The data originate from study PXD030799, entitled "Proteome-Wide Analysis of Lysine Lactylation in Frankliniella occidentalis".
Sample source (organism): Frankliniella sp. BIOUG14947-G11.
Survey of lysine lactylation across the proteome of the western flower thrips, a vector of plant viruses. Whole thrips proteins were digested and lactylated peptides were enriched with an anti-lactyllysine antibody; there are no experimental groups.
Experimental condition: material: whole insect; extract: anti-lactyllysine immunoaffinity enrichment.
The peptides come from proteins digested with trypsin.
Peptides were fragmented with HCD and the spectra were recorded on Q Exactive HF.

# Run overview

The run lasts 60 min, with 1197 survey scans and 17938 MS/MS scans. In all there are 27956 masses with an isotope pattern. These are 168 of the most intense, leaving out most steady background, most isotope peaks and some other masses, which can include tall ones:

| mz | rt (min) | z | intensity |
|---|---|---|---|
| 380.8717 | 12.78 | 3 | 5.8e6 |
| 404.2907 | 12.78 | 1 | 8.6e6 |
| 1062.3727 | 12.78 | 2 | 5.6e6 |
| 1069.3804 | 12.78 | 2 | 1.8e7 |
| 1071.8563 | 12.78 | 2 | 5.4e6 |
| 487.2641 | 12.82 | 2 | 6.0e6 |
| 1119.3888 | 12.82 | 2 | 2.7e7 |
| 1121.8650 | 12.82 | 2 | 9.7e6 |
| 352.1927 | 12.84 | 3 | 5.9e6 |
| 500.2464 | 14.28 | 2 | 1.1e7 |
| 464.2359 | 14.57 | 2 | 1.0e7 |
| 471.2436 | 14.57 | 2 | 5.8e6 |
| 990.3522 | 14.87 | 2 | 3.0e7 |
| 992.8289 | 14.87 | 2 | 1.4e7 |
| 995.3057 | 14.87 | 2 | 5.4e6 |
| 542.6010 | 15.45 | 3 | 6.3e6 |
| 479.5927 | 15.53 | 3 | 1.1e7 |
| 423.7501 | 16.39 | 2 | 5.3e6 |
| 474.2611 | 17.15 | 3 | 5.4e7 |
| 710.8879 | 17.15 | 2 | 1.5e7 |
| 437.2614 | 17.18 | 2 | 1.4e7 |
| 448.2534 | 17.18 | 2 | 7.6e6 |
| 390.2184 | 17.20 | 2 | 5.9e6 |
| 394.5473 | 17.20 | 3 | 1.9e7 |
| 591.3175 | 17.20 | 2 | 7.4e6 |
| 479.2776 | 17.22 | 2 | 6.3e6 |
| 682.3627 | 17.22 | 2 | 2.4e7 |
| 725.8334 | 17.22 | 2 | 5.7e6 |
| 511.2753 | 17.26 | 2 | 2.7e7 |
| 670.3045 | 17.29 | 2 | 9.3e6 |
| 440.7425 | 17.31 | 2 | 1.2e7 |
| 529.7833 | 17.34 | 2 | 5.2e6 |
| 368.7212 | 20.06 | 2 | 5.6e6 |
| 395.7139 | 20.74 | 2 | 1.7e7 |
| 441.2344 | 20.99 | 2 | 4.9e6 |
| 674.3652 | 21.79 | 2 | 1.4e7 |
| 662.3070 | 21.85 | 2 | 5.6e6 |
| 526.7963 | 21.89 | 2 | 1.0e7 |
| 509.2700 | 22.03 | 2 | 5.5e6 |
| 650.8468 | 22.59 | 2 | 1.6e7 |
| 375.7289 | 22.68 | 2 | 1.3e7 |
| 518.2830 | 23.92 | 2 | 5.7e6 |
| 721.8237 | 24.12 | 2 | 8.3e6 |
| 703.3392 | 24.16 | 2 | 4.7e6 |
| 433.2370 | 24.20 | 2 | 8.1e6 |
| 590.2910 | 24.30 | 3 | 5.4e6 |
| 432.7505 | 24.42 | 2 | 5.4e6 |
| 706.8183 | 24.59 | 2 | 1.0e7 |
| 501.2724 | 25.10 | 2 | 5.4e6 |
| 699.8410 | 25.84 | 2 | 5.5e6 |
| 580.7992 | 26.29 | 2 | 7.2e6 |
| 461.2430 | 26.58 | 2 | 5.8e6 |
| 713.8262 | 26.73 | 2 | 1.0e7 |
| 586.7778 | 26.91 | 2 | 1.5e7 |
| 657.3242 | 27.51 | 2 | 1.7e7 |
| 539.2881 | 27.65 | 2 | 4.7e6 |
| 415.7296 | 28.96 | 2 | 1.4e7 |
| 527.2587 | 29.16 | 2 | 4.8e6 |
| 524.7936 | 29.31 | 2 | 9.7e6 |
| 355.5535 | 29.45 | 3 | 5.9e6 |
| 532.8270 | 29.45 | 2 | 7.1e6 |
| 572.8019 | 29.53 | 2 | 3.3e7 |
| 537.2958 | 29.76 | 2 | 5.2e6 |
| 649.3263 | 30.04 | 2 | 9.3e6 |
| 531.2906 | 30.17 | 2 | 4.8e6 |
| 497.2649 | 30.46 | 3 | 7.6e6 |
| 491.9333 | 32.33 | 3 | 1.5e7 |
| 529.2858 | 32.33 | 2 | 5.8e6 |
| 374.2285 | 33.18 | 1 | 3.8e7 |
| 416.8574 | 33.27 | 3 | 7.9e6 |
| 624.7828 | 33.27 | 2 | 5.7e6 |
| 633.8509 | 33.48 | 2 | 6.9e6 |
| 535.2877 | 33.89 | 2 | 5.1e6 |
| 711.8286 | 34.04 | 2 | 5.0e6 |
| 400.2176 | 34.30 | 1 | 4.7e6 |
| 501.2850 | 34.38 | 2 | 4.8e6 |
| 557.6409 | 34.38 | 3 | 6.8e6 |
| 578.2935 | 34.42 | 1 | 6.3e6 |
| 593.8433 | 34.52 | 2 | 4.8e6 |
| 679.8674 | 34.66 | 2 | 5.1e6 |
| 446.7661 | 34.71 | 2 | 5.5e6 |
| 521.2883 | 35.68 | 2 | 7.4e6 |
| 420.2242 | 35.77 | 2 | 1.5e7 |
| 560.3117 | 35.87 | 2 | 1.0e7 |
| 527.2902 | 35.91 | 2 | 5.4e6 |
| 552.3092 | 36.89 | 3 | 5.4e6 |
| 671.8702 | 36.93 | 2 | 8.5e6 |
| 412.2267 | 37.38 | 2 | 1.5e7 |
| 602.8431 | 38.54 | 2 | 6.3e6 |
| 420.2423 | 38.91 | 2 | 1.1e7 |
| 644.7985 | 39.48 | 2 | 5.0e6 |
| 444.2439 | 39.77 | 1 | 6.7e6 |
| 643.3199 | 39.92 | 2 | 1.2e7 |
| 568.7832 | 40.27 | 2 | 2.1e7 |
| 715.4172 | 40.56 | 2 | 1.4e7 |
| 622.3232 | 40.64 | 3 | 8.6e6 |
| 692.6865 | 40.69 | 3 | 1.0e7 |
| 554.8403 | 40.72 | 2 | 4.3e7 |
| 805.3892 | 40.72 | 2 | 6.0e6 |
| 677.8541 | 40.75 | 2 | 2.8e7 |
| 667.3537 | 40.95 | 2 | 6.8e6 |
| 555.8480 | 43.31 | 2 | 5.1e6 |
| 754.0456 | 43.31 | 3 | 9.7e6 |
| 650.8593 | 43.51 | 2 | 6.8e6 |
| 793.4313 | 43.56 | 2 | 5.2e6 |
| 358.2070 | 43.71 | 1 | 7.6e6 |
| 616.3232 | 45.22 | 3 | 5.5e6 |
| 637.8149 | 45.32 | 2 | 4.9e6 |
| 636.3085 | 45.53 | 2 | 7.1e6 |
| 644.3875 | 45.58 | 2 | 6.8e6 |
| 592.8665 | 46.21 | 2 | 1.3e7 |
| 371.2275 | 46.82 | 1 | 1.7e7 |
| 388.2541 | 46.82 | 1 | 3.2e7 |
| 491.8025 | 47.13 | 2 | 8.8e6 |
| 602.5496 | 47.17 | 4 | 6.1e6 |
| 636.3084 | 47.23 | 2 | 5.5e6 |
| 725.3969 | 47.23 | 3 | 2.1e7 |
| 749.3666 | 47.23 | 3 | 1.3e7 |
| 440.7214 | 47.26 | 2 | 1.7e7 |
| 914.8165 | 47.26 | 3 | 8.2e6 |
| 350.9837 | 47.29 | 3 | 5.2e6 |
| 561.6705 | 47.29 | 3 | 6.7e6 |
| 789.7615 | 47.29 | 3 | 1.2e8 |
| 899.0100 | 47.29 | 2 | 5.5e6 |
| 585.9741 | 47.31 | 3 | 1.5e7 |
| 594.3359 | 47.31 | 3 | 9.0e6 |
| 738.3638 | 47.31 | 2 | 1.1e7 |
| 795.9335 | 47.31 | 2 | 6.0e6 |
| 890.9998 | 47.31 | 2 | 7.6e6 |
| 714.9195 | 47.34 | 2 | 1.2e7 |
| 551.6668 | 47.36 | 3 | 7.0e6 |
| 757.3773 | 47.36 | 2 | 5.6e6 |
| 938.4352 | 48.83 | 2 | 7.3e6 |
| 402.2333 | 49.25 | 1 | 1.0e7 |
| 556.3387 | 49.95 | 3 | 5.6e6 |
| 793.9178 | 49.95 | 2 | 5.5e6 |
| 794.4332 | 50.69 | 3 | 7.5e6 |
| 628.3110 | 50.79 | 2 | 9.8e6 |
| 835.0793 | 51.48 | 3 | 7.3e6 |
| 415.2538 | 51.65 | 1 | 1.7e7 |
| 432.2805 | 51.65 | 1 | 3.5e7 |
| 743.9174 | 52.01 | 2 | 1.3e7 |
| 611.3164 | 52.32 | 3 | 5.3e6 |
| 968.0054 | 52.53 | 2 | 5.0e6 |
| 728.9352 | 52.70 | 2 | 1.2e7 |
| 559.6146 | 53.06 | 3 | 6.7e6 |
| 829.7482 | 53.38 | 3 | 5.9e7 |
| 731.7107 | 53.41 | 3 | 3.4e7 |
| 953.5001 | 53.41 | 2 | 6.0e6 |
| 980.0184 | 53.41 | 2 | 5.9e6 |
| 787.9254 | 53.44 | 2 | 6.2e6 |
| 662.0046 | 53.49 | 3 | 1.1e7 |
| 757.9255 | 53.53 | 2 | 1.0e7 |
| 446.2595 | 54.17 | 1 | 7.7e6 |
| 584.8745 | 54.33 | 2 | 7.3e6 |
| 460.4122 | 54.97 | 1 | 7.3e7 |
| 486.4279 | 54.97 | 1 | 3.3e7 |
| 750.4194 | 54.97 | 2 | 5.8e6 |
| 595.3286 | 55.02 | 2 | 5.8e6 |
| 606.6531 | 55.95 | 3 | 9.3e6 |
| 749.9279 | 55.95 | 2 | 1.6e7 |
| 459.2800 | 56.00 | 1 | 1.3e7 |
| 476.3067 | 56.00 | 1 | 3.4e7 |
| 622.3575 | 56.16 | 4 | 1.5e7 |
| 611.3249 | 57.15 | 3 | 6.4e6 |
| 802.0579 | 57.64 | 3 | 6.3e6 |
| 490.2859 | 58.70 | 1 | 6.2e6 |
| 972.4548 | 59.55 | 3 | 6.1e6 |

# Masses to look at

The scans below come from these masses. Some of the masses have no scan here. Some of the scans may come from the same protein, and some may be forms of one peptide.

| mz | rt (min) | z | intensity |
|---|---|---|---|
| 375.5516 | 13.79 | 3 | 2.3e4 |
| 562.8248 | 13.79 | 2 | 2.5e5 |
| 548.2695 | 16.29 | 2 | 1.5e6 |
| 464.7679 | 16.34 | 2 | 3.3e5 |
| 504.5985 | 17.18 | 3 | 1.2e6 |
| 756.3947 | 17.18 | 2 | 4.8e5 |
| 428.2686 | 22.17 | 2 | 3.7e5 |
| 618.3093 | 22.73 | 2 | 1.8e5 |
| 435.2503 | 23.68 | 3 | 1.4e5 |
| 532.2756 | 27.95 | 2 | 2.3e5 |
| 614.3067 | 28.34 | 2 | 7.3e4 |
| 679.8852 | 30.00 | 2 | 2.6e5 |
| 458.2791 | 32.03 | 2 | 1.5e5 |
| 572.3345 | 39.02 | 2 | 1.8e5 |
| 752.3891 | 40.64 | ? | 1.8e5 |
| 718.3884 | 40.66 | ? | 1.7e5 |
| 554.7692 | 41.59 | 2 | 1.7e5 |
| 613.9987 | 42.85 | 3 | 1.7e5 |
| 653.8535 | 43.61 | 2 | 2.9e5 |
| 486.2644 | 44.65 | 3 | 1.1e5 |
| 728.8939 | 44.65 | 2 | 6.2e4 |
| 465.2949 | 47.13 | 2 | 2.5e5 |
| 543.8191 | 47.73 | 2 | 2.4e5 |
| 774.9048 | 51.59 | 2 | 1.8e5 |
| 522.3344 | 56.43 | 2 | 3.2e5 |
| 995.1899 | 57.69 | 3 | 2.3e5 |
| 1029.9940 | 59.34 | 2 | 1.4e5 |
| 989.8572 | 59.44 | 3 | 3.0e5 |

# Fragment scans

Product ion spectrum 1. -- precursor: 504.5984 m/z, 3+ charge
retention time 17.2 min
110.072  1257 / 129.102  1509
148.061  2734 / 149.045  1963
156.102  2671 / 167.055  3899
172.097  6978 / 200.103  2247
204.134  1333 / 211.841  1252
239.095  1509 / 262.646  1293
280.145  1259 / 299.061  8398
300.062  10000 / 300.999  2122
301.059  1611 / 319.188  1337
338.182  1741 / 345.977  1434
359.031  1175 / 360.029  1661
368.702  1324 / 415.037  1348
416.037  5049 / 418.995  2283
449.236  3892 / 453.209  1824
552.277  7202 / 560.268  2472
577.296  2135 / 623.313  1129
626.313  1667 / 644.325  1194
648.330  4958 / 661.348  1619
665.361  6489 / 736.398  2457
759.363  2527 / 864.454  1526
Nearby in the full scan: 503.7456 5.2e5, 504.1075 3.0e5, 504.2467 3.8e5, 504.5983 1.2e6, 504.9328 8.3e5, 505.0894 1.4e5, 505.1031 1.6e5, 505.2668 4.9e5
Assignment: K(lac)HDVIAQAQSGTGK
Estimated probability: 90%
Alternatives: nothing close
Ion assignments:
204.134 y2
449.236 y5
577.296 y6
648.330 y7
338.182 b2
453.209 b3
552.277 b4
665.361 b5
736.398 b6
368.702 b6²⁺
864.454 b7
129.102 y1-H2O
560.268 y6-NH3
280.145 y6-H2O²⁺
759.363 y8-NH3
110.072 imm H

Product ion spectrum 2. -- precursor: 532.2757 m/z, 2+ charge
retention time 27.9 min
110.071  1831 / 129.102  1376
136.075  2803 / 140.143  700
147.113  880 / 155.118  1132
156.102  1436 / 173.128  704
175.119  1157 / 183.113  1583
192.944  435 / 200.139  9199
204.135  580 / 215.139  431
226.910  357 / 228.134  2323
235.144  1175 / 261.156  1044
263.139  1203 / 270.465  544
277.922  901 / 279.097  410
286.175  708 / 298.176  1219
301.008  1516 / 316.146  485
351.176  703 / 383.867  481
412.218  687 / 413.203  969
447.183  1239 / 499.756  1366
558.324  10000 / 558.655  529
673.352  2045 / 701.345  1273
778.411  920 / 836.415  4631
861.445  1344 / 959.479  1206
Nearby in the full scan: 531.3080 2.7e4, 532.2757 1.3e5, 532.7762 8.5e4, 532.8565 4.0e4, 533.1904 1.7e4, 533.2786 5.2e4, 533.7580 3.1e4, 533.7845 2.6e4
Assignment: NLYDPK(lac)NK
Estimated probability: 90%
Alternatives: nothing close
Ion assignments:
147.113 y1
261.156 y2
558.324 y4
673.352 y5
836.415 y6
228.134 b2
129.102 y1-H2O
200.139 a2
279.097 YD internal
298.176 PK(lac) internal
412.218 PK(lac)N internal
413.203 DPK(lac) internal
136.075 imm Y

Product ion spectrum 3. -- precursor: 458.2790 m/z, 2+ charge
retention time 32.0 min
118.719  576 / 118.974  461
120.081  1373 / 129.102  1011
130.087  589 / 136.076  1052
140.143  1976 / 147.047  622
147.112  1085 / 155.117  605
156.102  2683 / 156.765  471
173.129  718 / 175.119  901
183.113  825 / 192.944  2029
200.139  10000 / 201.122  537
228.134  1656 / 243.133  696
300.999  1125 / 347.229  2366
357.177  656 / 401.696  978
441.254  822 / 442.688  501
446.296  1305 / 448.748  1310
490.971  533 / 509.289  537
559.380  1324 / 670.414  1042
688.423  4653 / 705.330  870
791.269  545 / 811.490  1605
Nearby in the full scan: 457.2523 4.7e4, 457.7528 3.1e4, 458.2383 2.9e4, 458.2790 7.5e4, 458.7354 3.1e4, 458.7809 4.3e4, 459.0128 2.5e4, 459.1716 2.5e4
Assignment: LNELVK(lac)K
Estimated probability: 90%
Alternatives: nothing close
Ion assignments:
147.112 y1
347.229 y2
446.296 y3
559.380 y4
688.423 y5
228.134 b2
357.177 b3
129.102 y1-H2O
130.087 y1-NH3
670.414 y5-H2O
200.139 a2
243.133 EL internal

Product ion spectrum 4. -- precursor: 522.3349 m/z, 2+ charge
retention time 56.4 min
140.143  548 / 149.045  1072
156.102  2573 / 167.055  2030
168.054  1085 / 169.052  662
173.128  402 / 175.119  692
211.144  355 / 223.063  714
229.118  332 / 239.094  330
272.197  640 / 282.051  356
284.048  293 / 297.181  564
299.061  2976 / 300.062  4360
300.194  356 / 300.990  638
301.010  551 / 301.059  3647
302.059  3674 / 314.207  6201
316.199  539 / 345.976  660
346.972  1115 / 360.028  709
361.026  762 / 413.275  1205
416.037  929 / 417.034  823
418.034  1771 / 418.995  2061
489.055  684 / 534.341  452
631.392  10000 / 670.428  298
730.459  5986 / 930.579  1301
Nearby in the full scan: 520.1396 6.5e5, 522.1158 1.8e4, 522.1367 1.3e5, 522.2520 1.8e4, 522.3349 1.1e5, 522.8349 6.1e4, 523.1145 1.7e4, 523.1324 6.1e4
Assignment: IK(lac)VPIVFR
Estimated probability: 75%
Alternatives: nothing close
Ion assignments:
175.119 y1
534.341 y4
631.392 y5
316.199 y5²⁺
730.459 y6
930.579 y7
314.207 b2
413.275 b3
297.181 b2-NH3
211.144 PI internal
272.197 K(lac)V-CO internal
300.194 K(lac)V internal

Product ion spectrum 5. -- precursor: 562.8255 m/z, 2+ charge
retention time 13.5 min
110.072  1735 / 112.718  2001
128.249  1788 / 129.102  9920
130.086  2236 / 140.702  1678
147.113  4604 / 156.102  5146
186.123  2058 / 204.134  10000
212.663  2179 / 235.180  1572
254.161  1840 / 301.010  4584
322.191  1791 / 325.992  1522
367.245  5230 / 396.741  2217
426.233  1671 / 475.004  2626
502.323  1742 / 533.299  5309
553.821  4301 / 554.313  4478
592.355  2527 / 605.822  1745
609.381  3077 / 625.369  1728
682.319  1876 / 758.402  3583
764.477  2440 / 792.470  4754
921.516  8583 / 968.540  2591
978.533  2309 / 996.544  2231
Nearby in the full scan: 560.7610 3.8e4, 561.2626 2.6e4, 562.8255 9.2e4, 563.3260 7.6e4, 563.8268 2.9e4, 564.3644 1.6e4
Assignment: RPLPQK(lac)EGK
Estimated probability: 90%
Alternatives: nothing close
Ion assignments:
147.113 y1
204.134 y2
758.402 y6
968.540 y8
254.161 b2
367.245 b3
592.355 b5
792.470 b6
396.741 b6²⁺
921.516 b7
978.533 b8
129.102 y1-H2O
130.086 y1-NH3
186.123 y2-H2O
764.477 a6
553.821 p-H2O²⁺
554.313 p-NH3²⁺
426.233 PQK(lac) internal

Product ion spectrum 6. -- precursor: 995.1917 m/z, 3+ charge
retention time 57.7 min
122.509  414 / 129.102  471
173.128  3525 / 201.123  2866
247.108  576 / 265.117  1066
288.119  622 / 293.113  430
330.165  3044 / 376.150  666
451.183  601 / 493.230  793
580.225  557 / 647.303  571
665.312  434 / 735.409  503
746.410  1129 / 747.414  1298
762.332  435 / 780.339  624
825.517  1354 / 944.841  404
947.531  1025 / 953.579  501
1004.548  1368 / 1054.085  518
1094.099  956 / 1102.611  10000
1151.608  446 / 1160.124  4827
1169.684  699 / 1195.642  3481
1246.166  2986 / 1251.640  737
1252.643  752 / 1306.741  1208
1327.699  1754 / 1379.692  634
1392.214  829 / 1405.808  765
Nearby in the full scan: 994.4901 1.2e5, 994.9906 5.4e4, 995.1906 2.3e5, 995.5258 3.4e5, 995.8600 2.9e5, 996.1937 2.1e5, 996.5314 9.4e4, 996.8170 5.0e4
Assignment: TVEYTADPVN(deam)GFNAVVHK(hib)QPLQAAVVK via the M+1 peak
Estimated probability: 30%
Alternatives: TVEYTADPVNGFN(deam)AVVHK(hib)QPLQAAVVK via the M+1 peak (confidence 5%)
Ion assignments (top candidate):
173.128 y3²⁺
825.517 y8
953.579 y9
201.123 b2
330.165 b3
493.230 b4
665.312 b6
780.339 b7
129.102 y1-H2O
647.303 b6-H2O
762.332 b7-H2O
288.119 TAD internal
451.183 YTAD internal

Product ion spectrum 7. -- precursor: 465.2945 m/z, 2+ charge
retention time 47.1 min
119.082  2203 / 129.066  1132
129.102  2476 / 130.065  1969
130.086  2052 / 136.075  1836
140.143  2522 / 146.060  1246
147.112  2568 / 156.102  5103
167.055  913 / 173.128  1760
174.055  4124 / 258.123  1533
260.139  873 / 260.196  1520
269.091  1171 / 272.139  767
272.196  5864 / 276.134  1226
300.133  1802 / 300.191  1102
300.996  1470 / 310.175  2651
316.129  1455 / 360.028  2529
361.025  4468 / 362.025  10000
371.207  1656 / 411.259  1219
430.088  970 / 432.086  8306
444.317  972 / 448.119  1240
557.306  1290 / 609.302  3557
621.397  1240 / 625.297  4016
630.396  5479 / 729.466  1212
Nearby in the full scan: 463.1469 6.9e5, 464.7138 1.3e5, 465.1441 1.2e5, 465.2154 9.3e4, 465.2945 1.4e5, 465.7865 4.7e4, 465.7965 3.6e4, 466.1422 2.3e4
Assignment: K(lac)VWAIIK
Estimated probability: 90%
Alternatives: nothing close
Ion assignments:
147.112 y1
260.196 y2
444.317 y4
630.396 y5
729.466 y6
300.191 b2
557.306 b4
129.102 y1-H2O
130.086 y1-NH3
173.128 a1
272.196 a2
371.207 WAI internal

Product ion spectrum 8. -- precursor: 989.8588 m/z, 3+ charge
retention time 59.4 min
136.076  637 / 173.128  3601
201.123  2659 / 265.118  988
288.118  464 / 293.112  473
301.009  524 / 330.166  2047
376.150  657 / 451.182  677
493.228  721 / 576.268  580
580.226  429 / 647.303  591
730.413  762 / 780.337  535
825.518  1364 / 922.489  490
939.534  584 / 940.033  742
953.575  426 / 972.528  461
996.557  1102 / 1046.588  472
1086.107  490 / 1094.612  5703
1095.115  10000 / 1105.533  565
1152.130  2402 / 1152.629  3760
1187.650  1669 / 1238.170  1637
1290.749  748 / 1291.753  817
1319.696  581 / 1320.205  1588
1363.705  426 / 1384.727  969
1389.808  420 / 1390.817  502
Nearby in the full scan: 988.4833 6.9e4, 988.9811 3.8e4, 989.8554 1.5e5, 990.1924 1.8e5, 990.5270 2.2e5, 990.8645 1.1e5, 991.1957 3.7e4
Assignment: TVEYTADPVNGFNAVVHK(lac)QPLQAAVVK
Estimated probability: 85%
Alternatives: nothing close
Ion assignments:
173.128 y3²⁺
825.518 y8
953.575 y9
1290.749 y11
1389.808 y12
939.534 y17²⁺
996.557 y18²⁺
1094.612 y20²⁺
1152.130 y21²⁺
1187.650 y22²⁺
1238.170 y23²⁺
1319.696 y24²⁺
201.123 b2
330.166 b3
493.228 b4
780.337 b7
1086.107 y20-NH3²⁺
576.268 b5-H2O
647.303 b6-H2O
265.118 YT internal
288.118 TAD internal
293.112 EY internal
451.182 YTAD internal
136.076 imm Y
940.033 y17²⁺ iso1
1095.115 y20²⁺ iso1
1152.629 y21²⁺ iso1
1291.753 y11 iso1
1320.205 y24²⁺ iso1
1390.817 y12 iso1

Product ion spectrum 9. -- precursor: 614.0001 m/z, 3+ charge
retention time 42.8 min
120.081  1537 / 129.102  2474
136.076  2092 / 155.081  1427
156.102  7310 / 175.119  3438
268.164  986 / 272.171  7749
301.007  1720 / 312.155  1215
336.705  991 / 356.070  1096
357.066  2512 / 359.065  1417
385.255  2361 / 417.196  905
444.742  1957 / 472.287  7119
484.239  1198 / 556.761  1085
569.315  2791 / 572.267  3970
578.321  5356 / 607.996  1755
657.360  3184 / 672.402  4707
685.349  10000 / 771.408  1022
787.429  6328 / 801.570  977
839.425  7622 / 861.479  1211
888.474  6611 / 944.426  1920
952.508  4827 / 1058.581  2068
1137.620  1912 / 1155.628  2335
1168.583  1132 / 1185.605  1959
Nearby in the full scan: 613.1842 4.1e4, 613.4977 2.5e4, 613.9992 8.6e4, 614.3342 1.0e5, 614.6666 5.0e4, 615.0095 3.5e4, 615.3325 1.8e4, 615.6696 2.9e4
Assignment: KGEQEIPGLTDK(lac)SIPR
Estimated probability: 90%
Alternatives: nothing close
Ion assignments:
175.119 y1
272.171 y2
385.255 y3
472.287 y4
672.402 y5
336.705 y5²⁺
787.429 y6
888.474 y7
444.742 y7²⁺
1058.581 y9
1155.628 y10
578.321 y10²⁺
572.267 b5
685.349 b6
839.425 b8
952.508 b9
1168.583 b11
1137.620 y10-H2O
569.315 y10-H2O²⁺
607.996 p-H2O³⁺
155.081 PG internal
268.164 IPG internal
417.196 TDK(lac) internal
484.239 PGLTD internal

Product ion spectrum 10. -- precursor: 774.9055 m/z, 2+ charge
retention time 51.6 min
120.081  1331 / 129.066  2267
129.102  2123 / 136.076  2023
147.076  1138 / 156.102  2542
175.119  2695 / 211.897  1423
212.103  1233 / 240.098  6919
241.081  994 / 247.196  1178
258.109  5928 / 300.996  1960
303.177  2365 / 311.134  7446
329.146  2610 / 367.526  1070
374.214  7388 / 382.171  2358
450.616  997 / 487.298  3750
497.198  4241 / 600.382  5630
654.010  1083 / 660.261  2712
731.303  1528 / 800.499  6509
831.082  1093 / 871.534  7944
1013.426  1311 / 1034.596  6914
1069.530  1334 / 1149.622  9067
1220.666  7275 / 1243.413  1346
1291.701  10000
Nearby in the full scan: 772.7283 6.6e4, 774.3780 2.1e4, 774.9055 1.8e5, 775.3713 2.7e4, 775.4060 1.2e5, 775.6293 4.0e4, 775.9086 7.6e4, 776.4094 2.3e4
Assignment: EQAADYAK(lac)LLAQR
Estimated probability: 90%
Alternatives: nothing close
Ion assignments:
175.119 y1
303.177 y2
374.214 y3
487.298 y4
600.382 y5
800.499 y6
871.534 y7
1034.596 y8
1149.622 y9
1220.666 y10
1291.701 y11
258.109 b2
329.146 b3
240.098 b2-H2O
241.081 b2-NH3
311.134 b3-H2O
382.171 b4-H2O
497.198 b5-H2O
660.261 b6-H2O
731.303 b7-H2O
136.076 imm Y

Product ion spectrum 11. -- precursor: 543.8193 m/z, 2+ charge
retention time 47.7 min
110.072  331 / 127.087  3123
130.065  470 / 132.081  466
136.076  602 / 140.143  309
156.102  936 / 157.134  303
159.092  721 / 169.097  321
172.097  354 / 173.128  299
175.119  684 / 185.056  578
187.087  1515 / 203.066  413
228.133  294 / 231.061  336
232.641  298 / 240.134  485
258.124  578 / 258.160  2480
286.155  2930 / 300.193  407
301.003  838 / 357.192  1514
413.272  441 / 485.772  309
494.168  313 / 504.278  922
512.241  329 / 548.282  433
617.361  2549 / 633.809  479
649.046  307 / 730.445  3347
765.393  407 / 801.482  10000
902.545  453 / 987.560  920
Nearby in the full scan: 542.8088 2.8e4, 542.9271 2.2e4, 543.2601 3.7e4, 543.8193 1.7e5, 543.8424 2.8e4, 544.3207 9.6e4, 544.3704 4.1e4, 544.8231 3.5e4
Assignment: VWAIIK(lac)ER
Estimated probability: 90%
Alternatives: nothing close
Ion assignments:
175.119 y1
504.278 y3
617.361 y4
730.445 y5
801.482 y6
987.560 y7
286.155 b2
357.192 b3
485.772 y7-NH3²⁺
258.160 a2
258.124 WA internal
159.092 imm W

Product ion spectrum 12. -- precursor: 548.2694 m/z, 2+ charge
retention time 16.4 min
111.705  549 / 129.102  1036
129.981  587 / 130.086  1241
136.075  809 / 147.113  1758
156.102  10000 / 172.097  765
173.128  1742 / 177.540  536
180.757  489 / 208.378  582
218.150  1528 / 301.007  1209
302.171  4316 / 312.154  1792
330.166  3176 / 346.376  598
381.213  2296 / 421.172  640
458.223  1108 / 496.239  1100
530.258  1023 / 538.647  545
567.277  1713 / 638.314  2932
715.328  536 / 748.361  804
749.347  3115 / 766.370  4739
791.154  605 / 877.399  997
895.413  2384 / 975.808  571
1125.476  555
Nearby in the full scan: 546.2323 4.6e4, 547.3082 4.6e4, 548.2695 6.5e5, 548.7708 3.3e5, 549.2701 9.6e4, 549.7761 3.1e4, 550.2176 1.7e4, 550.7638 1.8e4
Assignment: K(lac)EQAADYAK
Estimated probability: 90%
Alternatives: nothing close
Ion assignments:
147.113 y1
218.150 y2
381.213 y3
496.239 y4
567.277 y5
638.314 y6
766.370 y7
895.413 y8
330.166 b2
458.223 b3
715.328 b6
129.102 y1-H2O
130.086 y1-NH3
748.361 y7-H2O
749.347 y7-NH3
877.399 y8-H2O
312.154 b2-H2O
173.128 a1
302.171 a2
421.172 AADY internal
136.075 imm Y

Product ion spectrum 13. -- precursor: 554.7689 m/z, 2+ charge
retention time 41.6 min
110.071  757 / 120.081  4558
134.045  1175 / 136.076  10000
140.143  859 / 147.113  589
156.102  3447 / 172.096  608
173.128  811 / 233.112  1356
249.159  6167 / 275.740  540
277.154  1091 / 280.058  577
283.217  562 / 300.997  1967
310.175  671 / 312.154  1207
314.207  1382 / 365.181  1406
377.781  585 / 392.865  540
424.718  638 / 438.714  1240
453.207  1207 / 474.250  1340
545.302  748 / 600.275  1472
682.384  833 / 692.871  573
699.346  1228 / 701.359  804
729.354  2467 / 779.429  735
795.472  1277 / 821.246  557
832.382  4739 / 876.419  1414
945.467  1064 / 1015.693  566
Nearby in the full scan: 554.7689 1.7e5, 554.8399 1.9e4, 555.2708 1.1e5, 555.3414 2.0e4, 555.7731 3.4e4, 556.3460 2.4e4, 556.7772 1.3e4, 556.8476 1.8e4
Assignment: YLK(lac)DHFVD
Estimated probability: 70%
Alternatives: nothing close
Ion assignments:
134.045 y1
233.112 y2
832.382 y6
945.467 y7
277.154 b2
729.354 b5
365.181 b5²⁺
876.419 b6
438.714 b6²⁺
249.159 a2
701.359 a5
314.207 LK(lac) internal
453.207 K(lac)DH internal
600.275 K(lac)DHF internal
110.071 imm H
120.081 imm F
136.076 imm Y

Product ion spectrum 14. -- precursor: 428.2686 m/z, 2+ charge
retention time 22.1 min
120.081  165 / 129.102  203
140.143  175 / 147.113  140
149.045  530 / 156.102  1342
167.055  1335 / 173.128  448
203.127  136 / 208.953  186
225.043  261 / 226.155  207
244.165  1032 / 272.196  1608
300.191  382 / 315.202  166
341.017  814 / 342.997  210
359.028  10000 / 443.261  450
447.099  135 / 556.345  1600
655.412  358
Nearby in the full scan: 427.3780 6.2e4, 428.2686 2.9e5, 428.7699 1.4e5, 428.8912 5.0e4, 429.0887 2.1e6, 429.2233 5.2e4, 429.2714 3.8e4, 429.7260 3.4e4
Assignment: K(lac)VLGAAPK
Estimated probability: 90%
Alternatives: nothing close
Ion assignments:
147.113 y1
244.165 y2
315.202 y3
443.261 y5
556.345 y6
655.412 y7
300.191 b2
129.102 y1-H2O
226.155 y2-H2O
173.128 a1
272.196 a2

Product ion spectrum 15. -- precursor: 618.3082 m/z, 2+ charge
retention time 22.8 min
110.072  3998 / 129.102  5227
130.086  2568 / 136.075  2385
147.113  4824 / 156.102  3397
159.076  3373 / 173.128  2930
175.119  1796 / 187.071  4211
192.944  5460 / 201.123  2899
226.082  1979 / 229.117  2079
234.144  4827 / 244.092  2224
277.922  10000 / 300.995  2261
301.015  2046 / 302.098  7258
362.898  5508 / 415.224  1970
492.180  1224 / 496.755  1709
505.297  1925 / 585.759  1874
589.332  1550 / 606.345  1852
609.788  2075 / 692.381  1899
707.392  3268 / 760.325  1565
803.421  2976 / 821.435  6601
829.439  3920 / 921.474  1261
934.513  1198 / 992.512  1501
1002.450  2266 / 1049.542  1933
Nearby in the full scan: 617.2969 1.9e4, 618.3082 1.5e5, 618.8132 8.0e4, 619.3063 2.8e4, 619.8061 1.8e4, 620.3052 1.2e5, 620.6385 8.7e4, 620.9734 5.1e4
Assignment: DADLNTTSAK(lac)K
Estimated probability: 90%
Alternatives: nothing close
Ion assignments:
147.113 y1
505.297 y4
606.345 y5
707.392 y6
821.435 y7
934.513 y8
1049.542 y9
187.071 b2
302.098 b3
129.102 y1-H2O
130.086 y1-NH3
803.421 y7-H2O
159.076 a2

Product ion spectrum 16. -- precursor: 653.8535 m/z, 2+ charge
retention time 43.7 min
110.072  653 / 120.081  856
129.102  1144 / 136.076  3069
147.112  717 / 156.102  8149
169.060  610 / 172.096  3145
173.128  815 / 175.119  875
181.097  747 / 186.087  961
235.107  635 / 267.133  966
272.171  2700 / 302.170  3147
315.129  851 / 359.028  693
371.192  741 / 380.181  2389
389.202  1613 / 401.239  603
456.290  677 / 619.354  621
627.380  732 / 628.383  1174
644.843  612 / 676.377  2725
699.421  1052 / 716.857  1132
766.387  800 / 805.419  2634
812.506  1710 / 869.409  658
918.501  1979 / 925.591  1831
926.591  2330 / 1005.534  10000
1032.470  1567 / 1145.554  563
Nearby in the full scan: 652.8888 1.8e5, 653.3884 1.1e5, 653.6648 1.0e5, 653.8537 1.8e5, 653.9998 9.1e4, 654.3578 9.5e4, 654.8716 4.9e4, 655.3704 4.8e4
Assignment: TK(lac)SLEGYAIPR
Estimated probability: 90%
Alternatives: nothing close
Ion assignments:
175.119 y1
272.171 y2
456.290 y4
619.354 y5
676.377 y6
805.419 y7
918.501 y8
1005.534 y9
302.170 b2
389.202 b3
371.192 b3-H2O
644.843 p-H2O²⁺
235.107 YA internal
401.239 K(lac)SL internal
136.076 imm Y

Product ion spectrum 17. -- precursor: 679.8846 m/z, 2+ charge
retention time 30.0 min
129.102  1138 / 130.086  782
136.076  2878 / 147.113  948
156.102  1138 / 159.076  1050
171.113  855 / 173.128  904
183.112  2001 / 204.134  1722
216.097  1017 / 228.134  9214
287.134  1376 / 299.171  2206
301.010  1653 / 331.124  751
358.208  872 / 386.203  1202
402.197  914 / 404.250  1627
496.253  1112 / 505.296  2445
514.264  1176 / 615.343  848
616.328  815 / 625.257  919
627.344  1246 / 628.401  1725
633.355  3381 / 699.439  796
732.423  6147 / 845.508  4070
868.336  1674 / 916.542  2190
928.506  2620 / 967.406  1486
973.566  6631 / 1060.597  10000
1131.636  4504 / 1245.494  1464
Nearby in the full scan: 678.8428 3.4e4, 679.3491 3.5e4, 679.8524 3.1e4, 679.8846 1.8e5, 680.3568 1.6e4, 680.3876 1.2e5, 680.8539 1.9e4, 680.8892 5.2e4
Assignment: GAVASGALVQTK(lac)GK
Estimated probability: 90%
Alternatives: nothing close
Ion assignments:
147.113 y1
204.134 y2
404.250 y3
505.296 y4
633.355 y5
732.423 y6
845.508 y7
916.542 y8
973.566 y9
1060.597 y10
1131.636 y11
228.134 b3
299.171 b4
386.203 b5
514.264 b7
627.344 b8
129.102 y1-H2O
130.086 y1-NH3
615.343 y5-H2O
616.328 y5-NH3
496.253 b7-H2O
358.208 a5
159.076 AS internal
171.113 AV internal
216.097 ASG internal
287.134 ASGA internal

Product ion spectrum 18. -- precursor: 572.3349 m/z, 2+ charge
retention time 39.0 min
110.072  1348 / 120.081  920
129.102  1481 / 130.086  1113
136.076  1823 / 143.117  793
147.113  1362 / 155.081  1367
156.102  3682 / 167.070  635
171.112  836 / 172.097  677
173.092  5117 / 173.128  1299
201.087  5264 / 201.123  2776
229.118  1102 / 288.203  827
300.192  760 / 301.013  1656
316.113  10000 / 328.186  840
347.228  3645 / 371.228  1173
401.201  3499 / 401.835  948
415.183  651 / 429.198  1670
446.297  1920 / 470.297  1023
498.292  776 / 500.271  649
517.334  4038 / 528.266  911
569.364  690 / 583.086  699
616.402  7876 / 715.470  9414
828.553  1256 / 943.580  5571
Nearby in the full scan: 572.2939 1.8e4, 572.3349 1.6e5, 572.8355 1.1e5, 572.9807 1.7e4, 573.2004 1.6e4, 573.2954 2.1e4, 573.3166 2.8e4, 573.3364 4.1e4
Assignment: AEDIVVAVK(lac)K
Estimated probability: 90%
Alternatives: nothing close
Ion assignments:
147.113 y1
347.228 y2
446.297 y3
517.334 y4
616.402 y5
715.470 y6
828.553 y7
943.580 y8
201.087 b2
316.113 b3
429.198 b4
528.266 b5
129.102 y1-H2O
130.086 y1-NH3
300.192 y5-NH3²⁺
173.092 a2
401.201 a4
500.271 a5
143.117 VA-CO internal
171.112 VA internal
201.123 DI-CO internal
229.118 DI internal
328.186 DIV internal
371.228 AVK(lac) internal
470.297 VAVK(lac) internal

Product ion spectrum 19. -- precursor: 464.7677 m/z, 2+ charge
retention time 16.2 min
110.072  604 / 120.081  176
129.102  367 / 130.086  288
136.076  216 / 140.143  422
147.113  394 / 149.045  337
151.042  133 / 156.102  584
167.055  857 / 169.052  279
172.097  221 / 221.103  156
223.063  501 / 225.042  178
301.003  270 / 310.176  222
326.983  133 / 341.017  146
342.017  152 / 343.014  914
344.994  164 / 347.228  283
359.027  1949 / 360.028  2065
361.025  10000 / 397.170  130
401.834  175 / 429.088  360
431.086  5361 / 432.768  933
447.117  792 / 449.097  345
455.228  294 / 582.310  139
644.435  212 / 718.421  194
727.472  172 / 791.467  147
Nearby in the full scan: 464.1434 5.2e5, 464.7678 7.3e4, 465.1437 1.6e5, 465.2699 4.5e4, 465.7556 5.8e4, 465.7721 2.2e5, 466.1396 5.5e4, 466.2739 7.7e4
Assignment: HM(ox)LALK(lac)K
Estimated probability: 40%
Alternatives: nothing close
Ion assignments:
147.113 y1
347.228 y2
644.435 y5
791.467 y6
582.310 b5
129.102 y1-H2O
130.086 y1-NH3
727.472 y6-CH4SO
221.103 b2-CH4SO
718.421 b6-CH4SO
432.768 p-CH4SO²⁺
110.072 imm H

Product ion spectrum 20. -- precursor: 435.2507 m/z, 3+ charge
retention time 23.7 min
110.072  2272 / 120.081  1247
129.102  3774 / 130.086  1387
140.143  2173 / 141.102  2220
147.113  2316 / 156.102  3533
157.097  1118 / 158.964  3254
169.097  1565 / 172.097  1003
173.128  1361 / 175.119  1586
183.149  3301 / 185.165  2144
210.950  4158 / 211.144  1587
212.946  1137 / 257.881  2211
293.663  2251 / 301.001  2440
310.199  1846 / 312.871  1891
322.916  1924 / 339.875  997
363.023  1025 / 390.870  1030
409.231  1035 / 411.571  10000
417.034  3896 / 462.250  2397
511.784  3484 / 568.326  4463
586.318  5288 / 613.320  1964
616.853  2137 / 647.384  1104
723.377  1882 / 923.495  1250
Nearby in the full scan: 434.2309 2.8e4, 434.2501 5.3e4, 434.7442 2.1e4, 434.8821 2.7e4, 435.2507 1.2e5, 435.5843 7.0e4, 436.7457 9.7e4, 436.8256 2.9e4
Assignment: APIVK(lac)HPDNLK
Estimated probability: 90%
Alternatives: nothing close
Ion assignments:
147.113 y1
586.318 y5
293.663 y5²⁺
723.377 y6
923.495 y7
462.250 y7²⁺
511.784 y8²⁺
568.326 y9²⁺
616.853 y10²⁺
411.571 y10³⁺
169.097 b2
129.102 y1-H2O
130.086 y1-NH3
141.102 a2
647.384 PIVK(lac)H internal
110.072 imm H

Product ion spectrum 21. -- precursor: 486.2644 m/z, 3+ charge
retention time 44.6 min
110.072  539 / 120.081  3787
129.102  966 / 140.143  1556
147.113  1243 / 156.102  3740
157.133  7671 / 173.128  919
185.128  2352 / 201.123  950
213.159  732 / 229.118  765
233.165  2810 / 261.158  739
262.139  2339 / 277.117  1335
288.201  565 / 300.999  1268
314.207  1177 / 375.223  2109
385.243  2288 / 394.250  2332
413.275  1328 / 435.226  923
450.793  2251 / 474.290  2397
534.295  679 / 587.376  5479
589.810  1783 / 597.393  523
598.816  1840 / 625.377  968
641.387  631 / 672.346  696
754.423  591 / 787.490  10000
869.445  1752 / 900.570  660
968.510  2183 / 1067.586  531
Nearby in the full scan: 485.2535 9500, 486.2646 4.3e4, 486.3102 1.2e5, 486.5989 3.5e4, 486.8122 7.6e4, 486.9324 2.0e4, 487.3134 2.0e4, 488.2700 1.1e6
Assignment: LFEVVDEHK(lac)LR
Estimated probability: 90%
Alternatives: nothing close
Ion assignments:
288.201 y2
625.377 y4
754.423 y5
869.445 y6
435.226 y6²⁺
968.510 y7
1067.586 y8
534.295 y8²⁺
598.816 y9²⁺
672.346 y10²⁺
261.158 b2
589.810 y9-H2O²⁺
233.165 a2
110.072 imm H
120.081 imm F

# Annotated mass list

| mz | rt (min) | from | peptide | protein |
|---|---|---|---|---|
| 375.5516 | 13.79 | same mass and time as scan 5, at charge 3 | RPLPQK(lac)EGK | 40S ribosomal protein S6 (A0A6J1SZV4) |
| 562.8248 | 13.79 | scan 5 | RPLPQK(lac)EGK | 40S ribosomal protein S6 (A0A6J1SZV4) |
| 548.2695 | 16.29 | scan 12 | K(lac)EQAADYAK | 40S ribosomal protein S6 (A0A6J1SZV4) |
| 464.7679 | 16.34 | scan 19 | HM(ox)LALK(lac)K (only a guess) | 40S ribosomal protein S6 (A0A6J1SZV4), if the peptide is right |
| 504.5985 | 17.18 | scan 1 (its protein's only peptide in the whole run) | K(lac)HDVIAQAQSGTGK | Eukaryotic initiation factor 4A (A0A6J1S974) (rests on one peptide) |
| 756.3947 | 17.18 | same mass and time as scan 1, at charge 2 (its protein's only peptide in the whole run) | K(lac)HDVIAQAQSGTGK | Eukaryotic initiation factor 4A (A0A6J1S974) (rests on one peptide) |
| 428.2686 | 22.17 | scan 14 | K(lac)VLGAAPK | Pyruvate dehydrogenase E1 component subunit beta (A0A9C6TPB0) |
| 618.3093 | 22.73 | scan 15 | DADLNTTSAK(lac)K | Uncharacterized protein LOC113203512 (A0A6J1RYK9) |
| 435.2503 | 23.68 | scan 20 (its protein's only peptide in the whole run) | APIVK(lac)HPDNLK | Uncharacterized protein LOC113218353 (A0A9C6XRH0) (rests on one peptide) |
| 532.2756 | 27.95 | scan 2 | NLYDPK(lac)NK | Uncharacterized protein LOC113203512 (A0A6J1RYK9) |
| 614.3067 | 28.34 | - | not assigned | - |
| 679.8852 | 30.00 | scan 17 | GAVASGALVQTK(lac)GK | Histone H1 (A0AAE1LCI8) |
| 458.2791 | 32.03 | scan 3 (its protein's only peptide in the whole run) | LNELVK(lac)K | Proteoglycan 4 (A0A6J1SAN1) (rests on one peptide) |
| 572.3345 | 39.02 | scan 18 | AEDIVVAVK(lac)K | Pyruvate dehydrogenase E1 component subunit beta (A0A9C6TPB0) |
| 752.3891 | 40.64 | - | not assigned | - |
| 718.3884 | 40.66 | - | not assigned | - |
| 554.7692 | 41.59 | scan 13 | YLK(lac)DHFVD (uncertain) | Uncharacterized protein LOC113203512 (A0A6J1RYK9), if the peptide is right |
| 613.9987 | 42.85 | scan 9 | KGEQEIPGLTDK(lac)SIPR | 40S ribosomal protein S6 (A0A6J1SZV4) |
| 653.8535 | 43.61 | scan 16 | TK(lac)SLEGYAIPR | Pyruvate dehydrogenase E1 component subunit beta (A0A9C6TPB0) |
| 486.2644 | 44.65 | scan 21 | LFEVVDEHK(lac)LR | 40S ribosomal protein S6 (A0A6J1SZV4) |
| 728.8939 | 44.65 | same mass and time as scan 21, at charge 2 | LFEVVDEHK(lac)LR | 40S ribosomal protein S6 (A0A6J1SZV4) |
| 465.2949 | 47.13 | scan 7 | K(lac)VWAIIK | Uncharacterized protein LOC113203512 (A0A6J1RYK9) |
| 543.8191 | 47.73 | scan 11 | VWAIIK(lac)ER | Uncharacterized protein LOC113203512 (A0A6J1RYK9) |
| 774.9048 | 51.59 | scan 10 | EQAADYAK(lac)LLAQR | 40S ribosomal protein S6 (A0A6J1SZV4) |
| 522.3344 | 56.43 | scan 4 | IK(lac)VPIVFR (uncertain) | Pyruvate dehydrogenase E1 component subunit beta (A0A9C6TPB0), if the peptide is right |
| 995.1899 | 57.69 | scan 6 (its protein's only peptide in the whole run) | TVEYTADPVN(deam)GFNAVVHK(hib)QPLQAAVVK via the M+1 peak (only a guess) | Cuticle protein 21-like isoform X1 (A0A6J1TP90), if the peptide is right (rests on one peptide) |
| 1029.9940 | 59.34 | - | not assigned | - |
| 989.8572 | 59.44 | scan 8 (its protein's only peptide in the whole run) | TVEYTADPVNGFNAVVHK(lac)QPLQAAVVK | Cuticle protein 21-like isoform X1 (A0A6J1TP90) (rests on one peptide) |

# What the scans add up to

- Scans 2, 7, 11 and 15: 4 peptides of Uncharacterized protein LOC113203512 (LOC113203512, A0A6J1RYK9, Frankliniella occidentalis). These scans cover residues 19-29 and 205-221 of its 254 residues. Scan 13 may belong here too.
- Scans 5, 9, 10, 12 and 21: 5 peptides of 40S ribosomal protein S6 (LOC113210896, A0A6J1SZV4, Frankliniella occidentalis). These scans cover residues 15-25, 116-131, 160-168 and 204-217 of its 253 residues. Scan 19 may belong here too.
- Scans 14, 16 and 18: 3 peptides of Pyruvate dehydrogenase E1 component subunit beta (LOC113204862, A0A9C6TPB0, Frankliniella occidentalis). These scans cover residues 342-369 of its 369 residues. Scan 4 may belong here too.